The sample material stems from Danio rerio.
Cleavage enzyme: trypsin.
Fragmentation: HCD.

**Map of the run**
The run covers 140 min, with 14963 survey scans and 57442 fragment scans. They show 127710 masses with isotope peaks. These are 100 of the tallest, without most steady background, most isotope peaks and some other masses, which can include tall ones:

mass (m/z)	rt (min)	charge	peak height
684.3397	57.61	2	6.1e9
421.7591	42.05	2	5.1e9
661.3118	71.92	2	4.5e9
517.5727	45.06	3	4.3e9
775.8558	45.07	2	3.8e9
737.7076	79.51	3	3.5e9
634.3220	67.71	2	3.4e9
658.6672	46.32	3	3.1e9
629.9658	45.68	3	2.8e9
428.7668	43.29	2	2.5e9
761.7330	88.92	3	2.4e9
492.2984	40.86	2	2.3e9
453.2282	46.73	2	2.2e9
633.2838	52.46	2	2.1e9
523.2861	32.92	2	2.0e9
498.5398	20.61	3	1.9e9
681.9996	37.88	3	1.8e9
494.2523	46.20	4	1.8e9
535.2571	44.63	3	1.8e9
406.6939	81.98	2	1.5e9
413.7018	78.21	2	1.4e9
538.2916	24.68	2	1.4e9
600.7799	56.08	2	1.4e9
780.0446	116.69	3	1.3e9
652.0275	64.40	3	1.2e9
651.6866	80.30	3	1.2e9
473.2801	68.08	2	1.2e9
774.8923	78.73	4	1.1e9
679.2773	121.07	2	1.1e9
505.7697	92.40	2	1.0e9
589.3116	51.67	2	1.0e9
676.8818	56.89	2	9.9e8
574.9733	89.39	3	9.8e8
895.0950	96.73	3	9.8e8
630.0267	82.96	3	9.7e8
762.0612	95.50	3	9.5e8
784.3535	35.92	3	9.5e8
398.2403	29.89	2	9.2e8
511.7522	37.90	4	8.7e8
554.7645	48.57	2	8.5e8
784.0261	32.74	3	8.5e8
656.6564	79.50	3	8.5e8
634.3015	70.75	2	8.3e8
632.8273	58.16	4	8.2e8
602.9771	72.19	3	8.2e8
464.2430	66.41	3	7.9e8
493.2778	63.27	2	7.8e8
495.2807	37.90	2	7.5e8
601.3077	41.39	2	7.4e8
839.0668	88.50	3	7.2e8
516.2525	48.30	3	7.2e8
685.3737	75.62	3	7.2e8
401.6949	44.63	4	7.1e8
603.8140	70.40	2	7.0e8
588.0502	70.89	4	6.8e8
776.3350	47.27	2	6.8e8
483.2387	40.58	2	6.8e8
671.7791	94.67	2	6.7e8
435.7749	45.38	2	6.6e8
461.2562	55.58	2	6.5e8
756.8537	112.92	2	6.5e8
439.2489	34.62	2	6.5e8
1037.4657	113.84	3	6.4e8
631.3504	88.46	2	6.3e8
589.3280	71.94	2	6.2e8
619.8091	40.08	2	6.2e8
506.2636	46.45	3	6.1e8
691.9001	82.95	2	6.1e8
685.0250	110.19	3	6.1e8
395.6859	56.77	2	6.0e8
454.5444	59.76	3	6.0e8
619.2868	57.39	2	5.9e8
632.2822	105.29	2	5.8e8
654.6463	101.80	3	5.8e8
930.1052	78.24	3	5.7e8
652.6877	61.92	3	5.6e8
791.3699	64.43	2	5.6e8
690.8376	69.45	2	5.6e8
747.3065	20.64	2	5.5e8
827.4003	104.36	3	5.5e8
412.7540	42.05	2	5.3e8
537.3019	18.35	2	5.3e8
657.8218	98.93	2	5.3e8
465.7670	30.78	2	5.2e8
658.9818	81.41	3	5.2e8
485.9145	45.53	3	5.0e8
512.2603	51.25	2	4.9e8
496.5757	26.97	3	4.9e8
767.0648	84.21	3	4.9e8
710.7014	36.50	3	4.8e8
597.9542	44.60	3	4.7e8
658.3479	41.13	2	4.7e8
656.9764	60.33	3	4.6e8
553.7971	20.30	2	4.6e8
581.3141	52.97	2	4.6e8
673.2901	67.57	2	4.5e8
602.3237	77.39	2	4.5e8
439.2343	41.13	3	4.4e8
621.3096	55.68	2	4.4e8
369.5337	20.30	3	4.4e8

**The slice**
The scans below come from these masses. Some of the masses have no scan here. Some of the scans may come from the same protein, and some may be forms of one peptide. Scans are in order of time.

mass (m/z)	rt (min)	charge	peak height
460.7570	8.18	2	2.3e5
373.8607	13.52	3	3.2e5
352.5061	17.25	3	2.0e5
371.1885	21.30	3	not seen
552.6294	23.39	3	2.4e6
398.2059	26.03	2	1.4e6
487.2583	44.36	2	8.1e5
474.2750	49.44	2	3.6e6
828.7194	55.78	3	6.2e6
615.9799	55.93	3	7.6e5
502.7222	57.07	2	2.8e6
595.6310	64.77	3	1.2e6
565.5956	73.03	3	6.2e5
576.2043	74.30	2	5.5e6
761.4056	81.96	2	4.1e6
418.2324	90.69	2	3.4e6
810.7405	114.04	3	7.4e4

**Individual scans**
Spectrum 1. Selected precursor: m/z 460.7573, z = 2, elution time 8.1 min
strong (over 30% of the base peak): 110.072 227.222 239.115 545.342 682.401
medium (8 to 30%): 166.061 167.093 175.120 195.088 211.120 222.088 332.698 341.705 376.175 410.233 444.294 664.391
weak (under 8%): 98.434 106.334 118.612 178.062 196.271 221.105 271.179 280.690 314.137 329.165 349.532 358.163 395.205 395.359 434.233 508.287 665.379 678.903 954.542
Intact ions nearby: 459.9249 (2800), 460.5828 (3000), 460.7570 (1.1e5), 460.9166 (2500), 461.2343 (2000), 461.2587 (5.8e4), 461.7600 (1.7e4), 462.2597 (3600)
Assignment: THHTGVIR
P(correct): 0.99
Protein: Iron-sulfur cluster assembly factor IBA57, mitochondrial (iba57, B8JMH0)
Interpreted peaks:
immonium H	110.07
y1	175.12
a2	211.12
b2-H2O	221.11
b2	239.12
y2-NH3	271.18
y6-H2O 2+	332.70
y6 2+	341.71
b3-H2O	358.16
b3	376.18
int. HTGV	395.21
y7 2+	410.23
y4	444.29
y5	545.34
y6-H2O	664.39
y6-NH3	665.38
y6	682.40

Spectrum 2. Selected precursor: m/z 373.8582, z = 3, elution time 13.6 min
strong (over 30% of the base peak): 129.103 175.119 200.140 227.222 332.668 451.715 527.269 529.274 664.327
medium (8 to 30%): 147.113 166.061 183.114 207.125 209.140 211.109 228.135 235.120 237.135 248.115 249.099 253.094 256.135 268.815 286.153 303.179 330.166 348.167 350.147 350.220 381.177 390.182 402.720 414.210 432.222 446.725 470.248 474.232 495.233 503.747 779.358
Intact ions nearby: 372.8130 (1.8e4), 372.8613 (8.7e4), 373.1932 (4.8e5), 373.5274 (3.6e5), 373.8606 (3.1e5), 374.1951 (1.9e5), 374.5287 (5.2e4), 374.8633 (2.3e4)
Assignment: LNLDHGGHTR
P(correct): 0.90
Protein: a variant or close relative of Uncharacterized protein isoform X1 (LOC110438442, A0AC58JCG3)
Interpreted peaks:
y1	175.12
a2	200.14
b2-NH3	211.11
b2	228.14
int. DH	253.09
y6 2+	332.67
y7-H2O 2+	381.18
y7 2+	390.18
y8 2+	446.73
y4	470.25
y9-NH3 2+	495.23
y9 2+	503.75
y5	527.27
y6	664.33
y7	779.36

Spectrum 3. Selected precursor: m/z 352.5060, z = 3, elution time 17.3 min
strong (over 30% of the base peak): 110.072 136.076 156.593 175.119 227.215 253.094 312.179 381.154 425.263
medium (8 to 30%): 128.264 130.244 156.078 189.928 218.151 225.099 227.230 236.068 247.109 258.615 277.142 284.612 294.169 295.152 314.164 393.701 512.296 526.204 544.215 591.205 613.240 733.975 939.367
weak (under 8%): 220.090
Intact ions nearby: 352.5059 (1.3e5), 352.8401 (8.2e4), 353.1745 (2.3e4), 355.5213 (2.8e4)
Assignment: DHQYSLHR
P(correct): 0.99
Protein: Uncharacterized protein isoform X1 (LOC110438442, A0AC58JCG3)
Interpreted peaks:
immonium H	110.07
immonium Y	136.08
y2 2+	156.59
y1	175.12
a2	225.10
b2	253.09
y2-H2O	294.17
y2-NH3	295.15
y2	312.18
y7 3+	314.16
b3	381.15
y6-NH3 2+	393.70
y3	425.26
y4	512.30
b4-H2O	526.20
b4	544.22
b5-H2O	613.24

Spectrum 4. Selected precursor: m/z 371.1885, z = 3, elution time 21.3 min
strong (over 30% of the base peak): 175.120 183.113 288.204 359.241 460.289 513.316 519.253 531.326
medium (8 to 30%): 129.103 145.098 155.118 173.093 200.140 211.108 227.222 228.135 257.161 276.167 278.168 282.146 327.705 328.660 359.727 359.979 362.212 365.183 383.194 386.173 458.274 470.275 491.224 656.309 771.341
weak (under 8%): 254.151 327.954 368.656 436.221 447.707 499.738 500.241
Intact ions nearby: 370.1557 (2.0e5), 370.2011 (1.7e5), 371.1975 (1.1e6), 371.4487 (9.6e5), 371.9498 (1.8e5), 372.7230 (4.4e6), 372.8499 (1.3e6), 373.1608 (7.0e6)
Assignment: LNLDHGGETR
P(correct): 0.99
Protein: Uncharacterized protein isoform X1 (LOC110438442, A0AC58JCG3)
Interpreted peaks:
y1	175.12
a2	200.14
b2-NH3	211.11
b2	228.14
y2	276.17
y6 2+	328.66
precursor-H2O 3+	365.18
y7 2+	386.17
y9-NH3 2+	491.22
y9 2+	499.74
y9 2+ M+1	500.24
y5	519.25
y6	656.31
y7	771.34

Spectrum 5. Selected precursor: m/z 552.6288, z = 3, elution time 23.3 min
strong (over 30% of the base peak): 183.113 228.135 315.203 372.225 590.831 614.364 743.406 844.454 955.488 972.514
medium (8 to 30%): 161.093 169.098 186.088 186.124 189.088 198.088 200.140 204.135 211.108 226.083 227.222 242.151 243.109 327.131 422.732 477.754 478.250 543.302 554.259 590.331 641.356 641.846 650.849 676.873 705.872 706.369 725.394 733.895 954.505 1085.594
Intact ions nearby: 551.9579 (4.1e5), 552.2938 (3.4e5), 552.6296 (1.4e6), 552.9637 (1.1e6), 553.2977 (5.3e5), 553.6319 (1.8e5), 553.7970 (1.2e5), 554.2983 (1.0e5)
Assignment: LNQGSALQTEGGKPAGK
P(correct): 0.99
Protein: Iron-sulfur cluster assembly factor IBA57, mitochondrial (iba57, B8JMH0)
Interpreted peaks:
int. PA	169.10
int. QG	186.09
y2-H2O	186.12
a2	200.14
y2	204.14
b2-NH3	211.11
b2	228.14
y5-NH3 2+	242.15
int. NQ	243.11
y4	372.23
y9 2+	422.73
y10-H2O 2+	477.75
y10-NH3 2+	478.25
y11 2+	543.30
b6-NH3	554.26
y7	614.36
y14-H2O 2+	641.85
y14 2+	650.85
y15-H2O 2+	705.87
y15-NH3 2+	706.37
y8-H2O	725.39
y8	743.41
y9	844.45
y10-H2O	954.51
y10-NH3	955.49
y10	972.51
y11	1085.59

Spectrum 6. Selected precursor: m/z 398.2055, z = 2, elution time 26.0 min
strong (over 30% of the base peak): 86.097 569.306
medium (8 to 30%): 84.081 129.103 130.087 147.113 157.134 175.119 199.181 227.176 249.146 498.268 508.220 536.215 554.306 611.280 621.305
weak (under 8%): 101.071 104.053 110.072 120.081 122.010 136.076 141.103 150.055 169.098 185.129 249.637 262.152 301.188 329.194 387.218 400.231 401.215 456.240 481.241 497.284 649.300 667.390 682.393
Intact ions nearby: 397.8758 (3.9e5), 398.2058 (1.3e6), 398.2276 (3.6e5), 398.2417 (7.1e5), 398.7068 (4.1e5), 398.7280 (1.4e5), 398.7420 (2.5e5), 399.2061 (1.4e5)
Assignment: ALGYESR
P(correct): 0.25
Protein: Im:7138535 (im:7138535, F1QHG6), if the peptide is right
Interpreted peaks:
immonium L/I	86.10
immonium Y	136.08
a2	157.13
y1	175.12
b2	185.13
y2	262.15
y5	611.28

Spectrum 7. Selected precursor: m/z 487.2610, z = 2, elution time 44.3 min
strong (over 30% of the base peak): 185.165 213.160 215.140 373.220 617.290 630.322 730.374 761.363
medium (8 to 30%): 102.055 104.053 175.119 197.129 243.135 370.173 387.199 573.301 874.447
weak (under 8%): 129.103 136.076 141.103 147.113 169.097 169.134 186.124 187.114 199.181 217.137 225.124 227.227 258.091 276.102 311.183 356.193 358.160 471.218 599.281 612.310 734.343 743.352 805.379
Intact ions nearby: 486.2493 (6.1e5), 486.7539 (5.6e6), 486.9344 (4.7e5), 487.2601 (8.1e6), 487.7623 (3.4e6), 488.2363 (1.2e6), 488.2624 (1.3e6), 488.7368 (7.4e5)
Assignment: VLMGSVPDR
P(correct): 0.99
Protein: Im:7138535 (im:7138535, F1QHG6)
Interpreted peaks:
immonium M	104.05
int. VP-CO	169.13
y1	175.12
a2	185.17
int. VP	197.13
b2	213.16
int. MGS-H2O	258.09
int. MGS	276.10
y3-NH3	370.17
y3	387.20
y5	573.30
y6-H2O	612.31
y6	630.32
y7-H2O	743.35
y7	761.36
y8	874.45

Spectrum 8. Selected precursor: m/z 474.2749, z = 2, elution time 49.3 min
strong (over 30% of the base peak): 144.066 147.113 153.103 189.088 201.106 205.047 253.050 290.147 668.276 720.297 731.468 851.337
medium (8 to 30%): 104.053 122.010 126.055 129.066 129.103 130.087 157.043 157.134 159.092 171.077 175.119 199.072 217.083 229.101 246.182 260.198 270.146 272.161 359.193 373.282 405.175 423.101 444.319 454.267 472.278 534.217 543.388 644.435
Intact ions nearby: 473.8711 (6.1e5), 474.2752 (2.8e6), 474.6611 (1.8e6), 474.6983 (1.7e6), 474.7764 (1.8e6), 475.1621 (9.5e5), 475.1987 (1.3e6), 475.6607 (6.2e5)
Assignment: DTSTVALIK
P(correct): 0.99
Protein: Im:7138535 (im:7138535, F1QHG6)
Interpreted peaks:
y1-H2O	129.10
y1-NH3	130.09
y1	147.11
a2	189.09
b2-H2O	199.07
b2	217.08
y2	260.20
int. TVA	272.16
int. STVA	359.19
y3	373.28
y4	444.32
y5	543.39
y6	644.44
y7	731.47

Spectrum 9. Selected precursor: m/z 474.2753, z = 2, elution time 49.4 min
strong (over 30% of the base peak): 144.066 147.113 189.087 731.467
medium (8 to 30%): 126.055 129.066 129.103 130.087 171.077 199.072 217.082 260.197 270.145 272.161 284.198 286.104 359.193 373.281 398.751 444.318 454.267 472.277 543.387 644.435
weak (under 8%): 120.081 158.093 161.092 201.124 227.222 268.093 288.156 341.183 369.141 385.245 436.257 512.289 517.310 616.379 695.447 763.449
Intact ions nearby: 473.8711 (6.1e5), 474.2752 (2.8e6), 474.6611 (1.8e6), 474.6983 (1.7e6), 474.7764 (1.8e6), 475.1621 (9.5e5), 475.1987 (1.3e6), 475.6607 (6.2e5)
Same precursor as scan 8 and at about the same time. Shared peaks include scan 8's b2, y1, y2, y3, y4, y5, y6 and y7.
Assignment: DTSTVALIK
P(correct): 0.99
Protein: Im:7138535 (im:7138535, F1QHG6)
Interpreted peaks:
y1-H2O	129.10
y1-NH3	130.09
y1	147.11
a2	189.09
b2-H2O	199.07
int. TV	201.12
b2	217.08
y2	260.20
int. STV-H2O	270.15
int. TVA	272.16
int. VAL	284.20
b3-H2O	286.10
int. STV	288.16
int. STVA	359.19
y3	373.28
int. TVAL	385.25
y4	444.32
y5	543.39
y6	644.44
y7	731.47

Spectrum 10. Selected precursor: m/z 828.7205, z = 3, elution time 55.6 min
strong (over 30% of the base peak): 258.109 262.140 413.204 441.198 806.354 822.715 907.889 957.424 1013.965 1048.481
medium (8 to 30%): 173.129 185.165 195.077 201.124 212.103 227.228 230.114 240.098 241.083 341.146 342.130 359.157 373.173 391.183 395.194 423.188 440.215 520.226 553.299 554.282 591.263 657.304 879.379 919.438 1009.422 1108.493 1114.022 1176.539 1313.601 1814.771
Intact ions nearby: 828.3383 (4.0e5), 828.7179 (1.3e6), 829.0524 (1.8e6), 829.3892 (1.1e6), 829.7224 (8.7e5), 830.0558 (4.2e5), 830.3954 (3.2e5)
Assignment: QETVIVGGEEEHQEISQAEEDK
P(correct): 0.99
Protein: Im:7138535 (im:7138535, F1QHG6)
Interpreted peaks:
int. TV-CO	173.13
int. TV	201.12
a2	230.11
b2-H2O	240.10
b2-NH3	241.08
b2	258.11
y2	262.14
b3-H2O	341.15
b3-NH3	342.13
b3	359.16
y3-H2O	373.17
y3	391.18
b4-H2O	440.22
b4-NH3	441.20
y4	520.23
b5-H2O	553.30
b5-NH3	554.28
y5	591.26
y11 2+	657.30
y7	806.35
precursor-H2O 3+	822.72
y15 2+	879.38
y16 2+	907.89
y8	919.44
y17 2+	957.42
y18 2+	1013.97
y9	1048.48
y20 2+	1114.02
y10	1176.54
y11	1313.60
y16	1814.77

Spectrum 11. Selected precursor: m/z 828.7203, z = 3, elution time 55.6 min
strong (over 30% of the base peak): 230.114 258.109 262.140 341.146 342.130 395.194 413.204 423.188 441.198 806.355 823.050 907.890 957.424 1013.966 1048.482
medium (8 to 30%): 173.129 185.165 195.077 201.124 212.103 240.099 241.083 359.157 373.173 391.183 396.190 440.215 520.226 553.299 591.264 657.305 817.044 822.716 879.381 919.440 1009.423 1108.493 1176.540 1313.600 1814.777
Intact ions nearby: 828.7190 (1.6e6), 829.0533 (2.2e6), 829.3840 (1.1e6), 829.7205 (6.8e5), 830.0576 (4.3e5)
The same precursor as scan 10 and at about the same time. Shared peaks include scan 10's y10, y11, y11 2+, y15 2+, y16, y16 2+, y17 2+ and y18 2+.
Assignment: QETVIVGGEEEHQEISQAEEDK
P(correct): 0.99
Protein: Im:7138535 (im:7138535, F1QHG6)
Interpreted peaks:
int. TV-CO	173.13
int. TV	201.12
a2	230.11
b2-H2O	240.10
b2-NH3	241.08
b2	258.11
y2	262.14
b3-H2O	341.15
b3-NH3	342.13
b3	359.16
y3-H2O	373.17
y3	391.18
b4-H2O	440.22
b4-NH3	441.20
y4	520.23
b5-H2O	553.30
y5	591.26
y11 2+	657.31
y7	806.36
precursor-H2O 3+	822.72
precursor-NH3 3+	823.05
y15 2+	879.38
y16 2+	907.89
y8	919.44
y17 2+	957.42
y18 2+	1013.97
y9	1048.48
y10	1176.54
y11	1313.60
y16	1814.78

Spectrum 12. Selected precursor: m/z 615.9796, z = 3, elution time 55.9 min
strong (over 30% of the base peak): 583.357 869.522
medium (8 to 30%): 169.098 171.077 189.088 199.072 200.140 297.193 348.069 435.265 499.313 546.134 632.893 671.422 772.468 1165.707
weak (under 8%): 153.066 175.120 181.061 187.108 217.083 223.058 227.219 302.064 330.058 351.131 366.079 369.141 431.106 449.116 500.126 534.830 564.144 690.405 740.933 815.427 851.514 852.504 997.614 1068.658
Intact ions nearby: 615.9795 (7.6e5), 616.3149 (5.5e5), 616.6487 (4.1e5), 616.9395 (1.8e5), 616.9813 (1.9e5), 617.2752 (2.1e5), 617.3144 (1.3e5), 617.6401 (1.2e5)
Assignment: ESC[+45.9877]TDVPAKPTGGAVLVR
P(correct): 0.90
Protein: Im:7138535 (im:7138535, F1QHG6)
Interpreted peaks:
int. PA	169.10
y1	175.12
a2	189.09
b2-H2O	199.07
int. AK	200.14
b2	217.08
int. PAK	297.19
b3-H2O	348.07
b3	366.08
y9 2+	435.27
b4-H2O	449.12
y10 2+	499.31
y11 2+	534.83
b5-H2O	564.14
y12 2+	583.36
y13 2+	632.89
y7	671.42
y14 2+	690.41
y15 2+	740.93
y8	772.47
y16 2+	815.43
y9-H2O	851.51
y9-NH3	852.50
y9	869.52
y10	997.61
y11	1068.66
y12	1165.71

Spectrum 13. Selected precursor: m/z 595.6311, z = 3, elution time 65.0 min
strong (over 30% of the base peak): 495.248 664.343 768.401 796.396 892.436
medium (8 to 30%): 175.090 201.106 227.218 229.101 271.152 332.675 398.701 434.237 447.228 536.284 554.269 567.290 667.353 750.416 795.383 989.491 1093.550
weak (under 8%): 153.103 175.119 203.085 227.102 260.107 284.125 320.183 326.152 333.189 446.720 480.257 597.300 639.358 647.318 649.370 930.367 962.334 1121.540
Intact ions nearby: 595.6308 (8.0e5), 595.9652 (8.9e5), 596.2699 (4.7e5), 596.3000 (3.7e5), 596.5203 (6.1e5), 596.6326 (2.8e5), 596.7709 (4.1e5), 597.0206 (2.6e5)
Assignment: GGRPGEIEPPMPSFTGR
P(correct): 0.99
Protein: Im:7138535 (im:7138535, F1QHG6)
Interpreted peaks:
y1	175.12
int. PM-CO	201.11
int. EP	227.10
int. PM	229.10
b3	271.15
int. PGE	284.13
int. PPM	326.15
y6 2+	332.68
y3	333.19
b8 2+	398.70
y8 2+	446.72
b9 2+	447.23
y4	480.26
y9 2+	495.25
b6	554.27
y5	567.29
a7	639.36
y6-NH3	647.32
y6	664.34
b7	667.35
a8	768.40
y7	795.38
b8	796.40
y8	892.44
y9	989.49
a11	1093.55
b11	1121.54

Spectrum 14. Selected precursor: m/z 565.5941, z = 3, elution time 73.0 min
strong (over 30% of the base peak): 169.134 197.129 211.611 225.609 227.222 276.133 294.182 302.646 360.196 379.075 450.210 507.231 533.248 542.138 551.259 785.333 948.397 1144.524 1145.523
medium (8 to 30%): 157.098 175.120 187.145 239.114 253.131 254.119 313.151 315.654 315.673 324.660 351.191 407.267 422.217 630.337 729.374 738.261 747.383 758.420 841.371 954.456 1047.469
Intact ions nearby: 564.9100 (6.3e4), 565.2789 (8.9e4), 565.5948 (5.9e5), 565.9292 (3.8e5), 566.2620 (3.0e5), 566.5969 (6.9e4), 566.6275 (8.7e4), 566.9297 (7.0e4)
Assignment: PSQHTPVYC[+45.9877]NDIFK
P(correct): 0.90
Protein: Uncharacterized protein isoform X1 (LOC110438442, A0AC58JCG3)
Interpreted peaks:
a2	157.10
int. PV-CO	169.13
int. PV	197.13
b4 2+	225.61
int. HT	239.11
b5 2+	276.13
y2	294.18
b3	313.15
b6-H2O 2+	315.65
b6 2+	324.66
int. PVY	360.20
int. C[+45.9877]ND	379.08
y3	407.27
a4	422.22
b4	450.21
b5-H2O	533.25
int. YC[+45.9877]ND	542.14
b5	551.26
b7-H2O	729.37
int. PVYC[+45.9877]ND	738.26
b7	747.38
y6	785.33
y7	948.40
y8	1047.47
y9	1144.52
y9 M+1	1145.52

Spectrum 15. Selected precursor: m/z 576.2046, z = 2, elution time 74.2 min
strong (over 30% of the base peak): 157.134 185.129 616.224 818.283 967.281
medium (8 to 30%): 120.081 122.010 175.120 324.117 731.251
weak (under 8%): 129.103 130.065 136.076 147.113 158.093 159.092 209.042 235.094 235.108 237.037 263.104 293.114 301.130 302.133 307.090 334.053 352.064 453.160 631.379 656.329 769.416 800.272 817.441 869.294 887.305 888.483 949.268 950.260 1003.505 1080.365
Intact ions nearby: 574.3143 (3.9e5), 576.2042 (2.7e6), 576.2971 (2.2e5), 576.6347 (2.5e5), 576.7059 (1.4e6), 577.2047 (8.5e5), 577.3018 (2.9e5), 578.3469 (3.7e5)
Assignment: ALC[+45.9877]SDYEC[+45.9877]R
P(correct): 0.90
Protein: Im:7138535 (im:7138535, F1QHG6)
Interpreted peaks:
immonium Y	136.08
a2	157.13
y1-NH3	158.09
y1	175.12
b2	185.13
int. C[+45.9877]S-CO	209.04
int. C[+45.9877]S	237.04
int. YE	293.11
y2-NH3	307.09
y2	324.12
int. C[+45.9877]SD-H2O	334.05
int. C[+45.9877]SD	352.06
y3	453.16
y4	616.22
y5	731.25
y6-H2O	800.27
y6	818.28
y7-H2O	949.27
y7-NH3	950.26
y7	967.28
y8	1080.37

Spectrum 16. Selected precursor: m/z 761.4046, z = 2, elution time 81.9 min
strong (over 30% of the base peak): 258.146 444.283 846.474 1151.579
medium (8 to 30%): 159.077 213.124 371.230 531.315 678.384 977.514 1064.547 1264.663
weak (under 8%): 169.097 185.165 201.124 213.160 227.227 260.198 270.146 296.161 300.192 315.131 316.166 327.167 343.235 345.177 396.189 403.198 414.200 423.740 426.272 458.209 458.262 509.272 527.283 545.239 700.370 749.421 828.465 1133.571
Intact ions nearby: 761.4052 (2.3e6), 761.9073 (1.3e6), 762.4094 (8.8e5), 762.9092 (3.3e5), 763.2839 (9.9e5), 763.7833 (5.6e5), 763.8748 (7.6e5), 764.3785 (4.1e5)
Assignment: SAVISSMPAFSPSLK
P(correct): 0.99
Protein: Im:7138535 (im:7138535, F1QHG6)
Interpreted peaks:
b2	159.08
int. PA	169.10
int. VI-CO	185.17
int. IS	201.12
int. VI	213.16
b3	258.15
y2	260.20
int. VIS	300.19
int. PAF	316.17
a4	343.24
b4	371.23
int. PAFS	403.20
y8 2+	423.74
y4-H2O	426.27
y4	444.28
b5	458.26
b6-H2O	527.28
y5	531.32
y6	678.38
y7	749.42
y8-H2O	828.47
y8	846.47
y9	977.51
y10	1064.55
y11-H2O	1133.57
y11	1151.58
y12	1264.66

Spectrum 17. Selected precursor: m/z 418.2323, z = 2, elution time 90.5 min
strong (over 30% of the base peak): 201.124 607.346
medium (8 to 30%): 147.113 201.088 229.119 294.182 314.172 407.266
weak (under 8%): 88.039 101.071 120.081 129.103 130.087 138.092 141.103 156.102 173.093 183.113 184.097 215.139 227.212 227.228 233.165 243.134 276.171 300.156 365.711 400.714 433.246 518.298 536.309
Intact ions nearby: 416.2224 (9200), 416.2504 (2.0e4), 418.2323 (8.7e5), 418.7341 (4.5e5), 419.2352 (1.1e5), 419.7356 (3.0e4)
Assignment: DLAELFK
P(correct): 0.98
Protein: Im:7138535 (im:7138535, F1QHG6)
Interpreted peaks:
a1	88.04
immonium F	120.08
y1-H2O	129.10
y1-NH3	130.09
y1	147.11
int. AE-CO	173.09
int. AE	201.09
a2	201.12
int. EL-CO	215.14
b2	229.12
int. EL	243.13
y2-H2O	276.17
y2	294.18
b3	300.16
int. LAE	314.17
y3	407.27
y4-H2O	518.30
y4	536.31
y5	607.35

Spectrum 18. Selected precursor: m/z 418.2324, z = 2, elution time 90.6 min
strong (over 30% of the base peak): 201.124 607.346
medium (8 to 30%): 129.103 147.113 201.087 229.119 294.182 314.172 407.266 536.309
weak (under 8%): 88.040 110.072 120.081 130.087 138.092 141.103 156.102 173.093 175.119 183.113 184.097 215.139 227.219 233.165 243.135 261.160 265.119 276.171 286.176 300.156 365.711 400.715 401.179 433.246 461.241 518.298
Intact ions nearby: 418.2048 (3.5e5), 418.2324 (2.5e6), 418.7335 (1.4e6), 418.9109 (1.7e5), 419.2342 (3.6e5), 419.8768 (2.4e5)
The same precursor as scan 17 and at about the same time. Shared peaks include that scan's b2, b3, y1, y2, y3, y4 and y5.
Assignment: DLAELFK
P(correct): 0.99
Protein: Im:7138535 (im:7138535, F1QHG6)
Interpreted peaks:
a1	88.04
immonium F	120.08
y1-H2O	129.10
y1-NH3	130.09
y1	147.11
int. AE-CO	173.09
int. AE	201.09
a2	201.12
int. EL-CO	215.14
b2	229.12
int. LF-CO	233.17
int. EL	243.14
int. LF	261.16
y2-H2O	276.17
y2	294.18
b3	300.16
int. LAE	314.17
y3	407.27
int. AELF	461.24
y4-H2O	518.30
y4	536.31
y5	607.35

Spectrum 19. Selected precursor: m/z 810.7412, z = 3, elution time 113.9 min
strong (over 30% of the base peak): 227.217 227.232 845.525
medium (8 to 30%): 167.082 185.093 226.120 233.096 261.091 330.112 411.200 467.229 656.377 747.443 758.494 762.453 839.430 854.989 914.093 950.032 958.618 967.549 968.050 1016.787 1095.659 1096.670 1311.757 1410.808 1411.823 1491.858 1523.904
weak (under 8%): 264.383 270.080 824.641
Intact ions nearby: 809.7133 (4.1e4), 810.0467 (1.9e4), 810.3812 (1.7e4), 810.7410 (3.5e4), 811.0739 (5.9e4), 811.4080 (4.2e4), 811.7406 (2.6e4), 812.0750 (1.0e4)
Assignment: EMSC[+45.9877]PQNALVSEHLSPLLLFR
P(correct): 0.90
Protein: Im:7138535 (im:7138535, F1QHG6)
Interpreted peaks:
a2	233.10
b2	261.09
b3-H2O	330.11
int. PQNA	411.20
int. SEHL	467.23
y11 2+	656.38
y6	758.49
y13 2+	762.45
y7	845.53
y15 2+	854.99
y8	958.62
y17 2+	967.55
y17 2+ M+1	968.05
y9	1095.66
y11	1311.76
y12	1410.81
y13	1523.90

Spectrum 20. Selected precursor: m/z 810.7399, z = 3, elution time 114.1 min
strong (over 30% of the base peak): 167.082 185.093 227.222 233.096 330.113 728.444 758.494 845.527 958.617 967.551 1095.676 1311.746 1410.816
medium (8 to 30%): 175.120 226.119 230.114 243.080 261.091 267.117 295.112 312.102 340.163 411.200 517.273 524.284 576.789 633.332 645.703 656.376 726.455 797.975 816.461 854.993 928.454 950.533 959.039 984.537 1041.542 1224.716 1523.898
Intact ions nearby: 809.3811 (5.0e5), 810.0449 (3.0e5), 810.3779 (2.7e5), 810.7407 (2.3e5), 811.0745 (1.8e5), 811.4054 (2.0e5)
The same precursor as scan 19 and at about the same time. Recurring here: that scan's y8, y9, y11, y11 2+, y12, y13, y15 2+ and y17 2+.
Assignment: EMSC[+45.9877]PQNALVSEHLSPLLLFR
P(correct): 0.90
Protein: Im:7138535 (im:7138535, F1QHG6)
Interpreted peaks:
int. SP-H2O	167.08
y1	175.12
int. SP	185.09
int. PQ	226.12
a2	233.10
b2-H2O	243.08
b2	261.09
b3-H2O	330.11
int. PQN	340.16
int. PQNA	411.20
int. PQNAL	524.28
y11 2+	656.38
y6	758.49
y14 2+	797.98
y7	845.53
y15 2+	854.99
y8	958.62
y17-NH3 2+	959.04
y17 2+	967.55
y9	1095.68
y10	1224.72
y11	1311.75
y12	1410.82
y13	1523.90

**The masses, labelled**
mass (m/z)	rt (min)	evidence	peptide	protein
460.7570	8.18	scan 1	THHTGVIR	iba57
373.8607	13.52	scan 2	LNLDHGGHTR	a variant or close relative of Uncharacterized protein isoform X1 (A0AC58JCG3)
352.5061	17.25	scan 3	DHQYSLHR	Uncharacterized protein isoform X1 (A0AC58JCG3)
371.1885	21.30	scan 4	LNLDHGGETR	Uncharacterized protein isoform X1 (A0AC58JCG3)
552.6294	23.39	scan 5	LNQGSALQTEGGKPAGK	iba57
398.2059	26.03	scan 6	ALGYESR (only a guess)	Im:7138535 (F1QHG6), if the peptide is right
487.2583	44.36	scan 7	VLMGSVPDR	Im:7138535 (F1QHG6)
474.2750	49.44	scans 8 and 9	DTSTVALIK	Im:7138535 (F1QHG6)
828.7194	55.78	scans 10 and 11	QETVIVGGEEEHQEISQAEEDK	Im:7138535 (F1QHG6)
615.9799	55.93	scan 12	ESC[+45.9877]TDVPAKPTGGAVLVR	Im:7138535 (F1QHG6)
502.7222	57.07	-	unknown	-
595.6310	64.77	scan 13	GGRPGEIEPPMPSFTGR	Im:7138535 (F1QHG6)
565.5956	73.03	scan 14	PSQHTPVYC[+45.9877]NDIFK	Uncharacterized protein isoform X1 (A0AC58JCG3)
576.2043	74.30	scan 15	ALC[+45.9877]SDYEC[+45.9877]R	Im:7138535 (F1QHG6)
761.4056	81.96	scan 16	SAVISSMPAFSPSLK	Im:7138535 (F1QHG6)
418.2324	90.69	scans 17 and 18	DLAELFK	Im:7138535 (F1QHG6)
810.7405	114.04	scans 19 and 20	EMSC[+45.9877]PQNALVSEHLSPLLLFR	Im:7138535 (F1QHG6)

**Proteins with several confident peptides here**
- Scans 1 and 5: 2 peptides of Iron-sulfur cluster assembly factor IBA57, mitochondrial (iba57, B8JMH0). These scans cover residues 267-274 and 289-305 of its 354 residues.
- Scans 2, 3, 4 and 14: 4 peptides of Uncharacterized protein isoform X1 (LOC110438442, A0AC58JCG3) or of its close relatives.
- Scans 7, 8, 9, 10, 11, 12, 13, 15, 16, 17, 18, 19 and 20: 9 peptides of Im:7138535 (im:7138535, F1QHG6). These scans cover residues 4-12, 44-61, 69-89, 128-149, 158-164, 216-224, 249-263 and 295-320 of its 347 residues. Scan 6 may belong here too.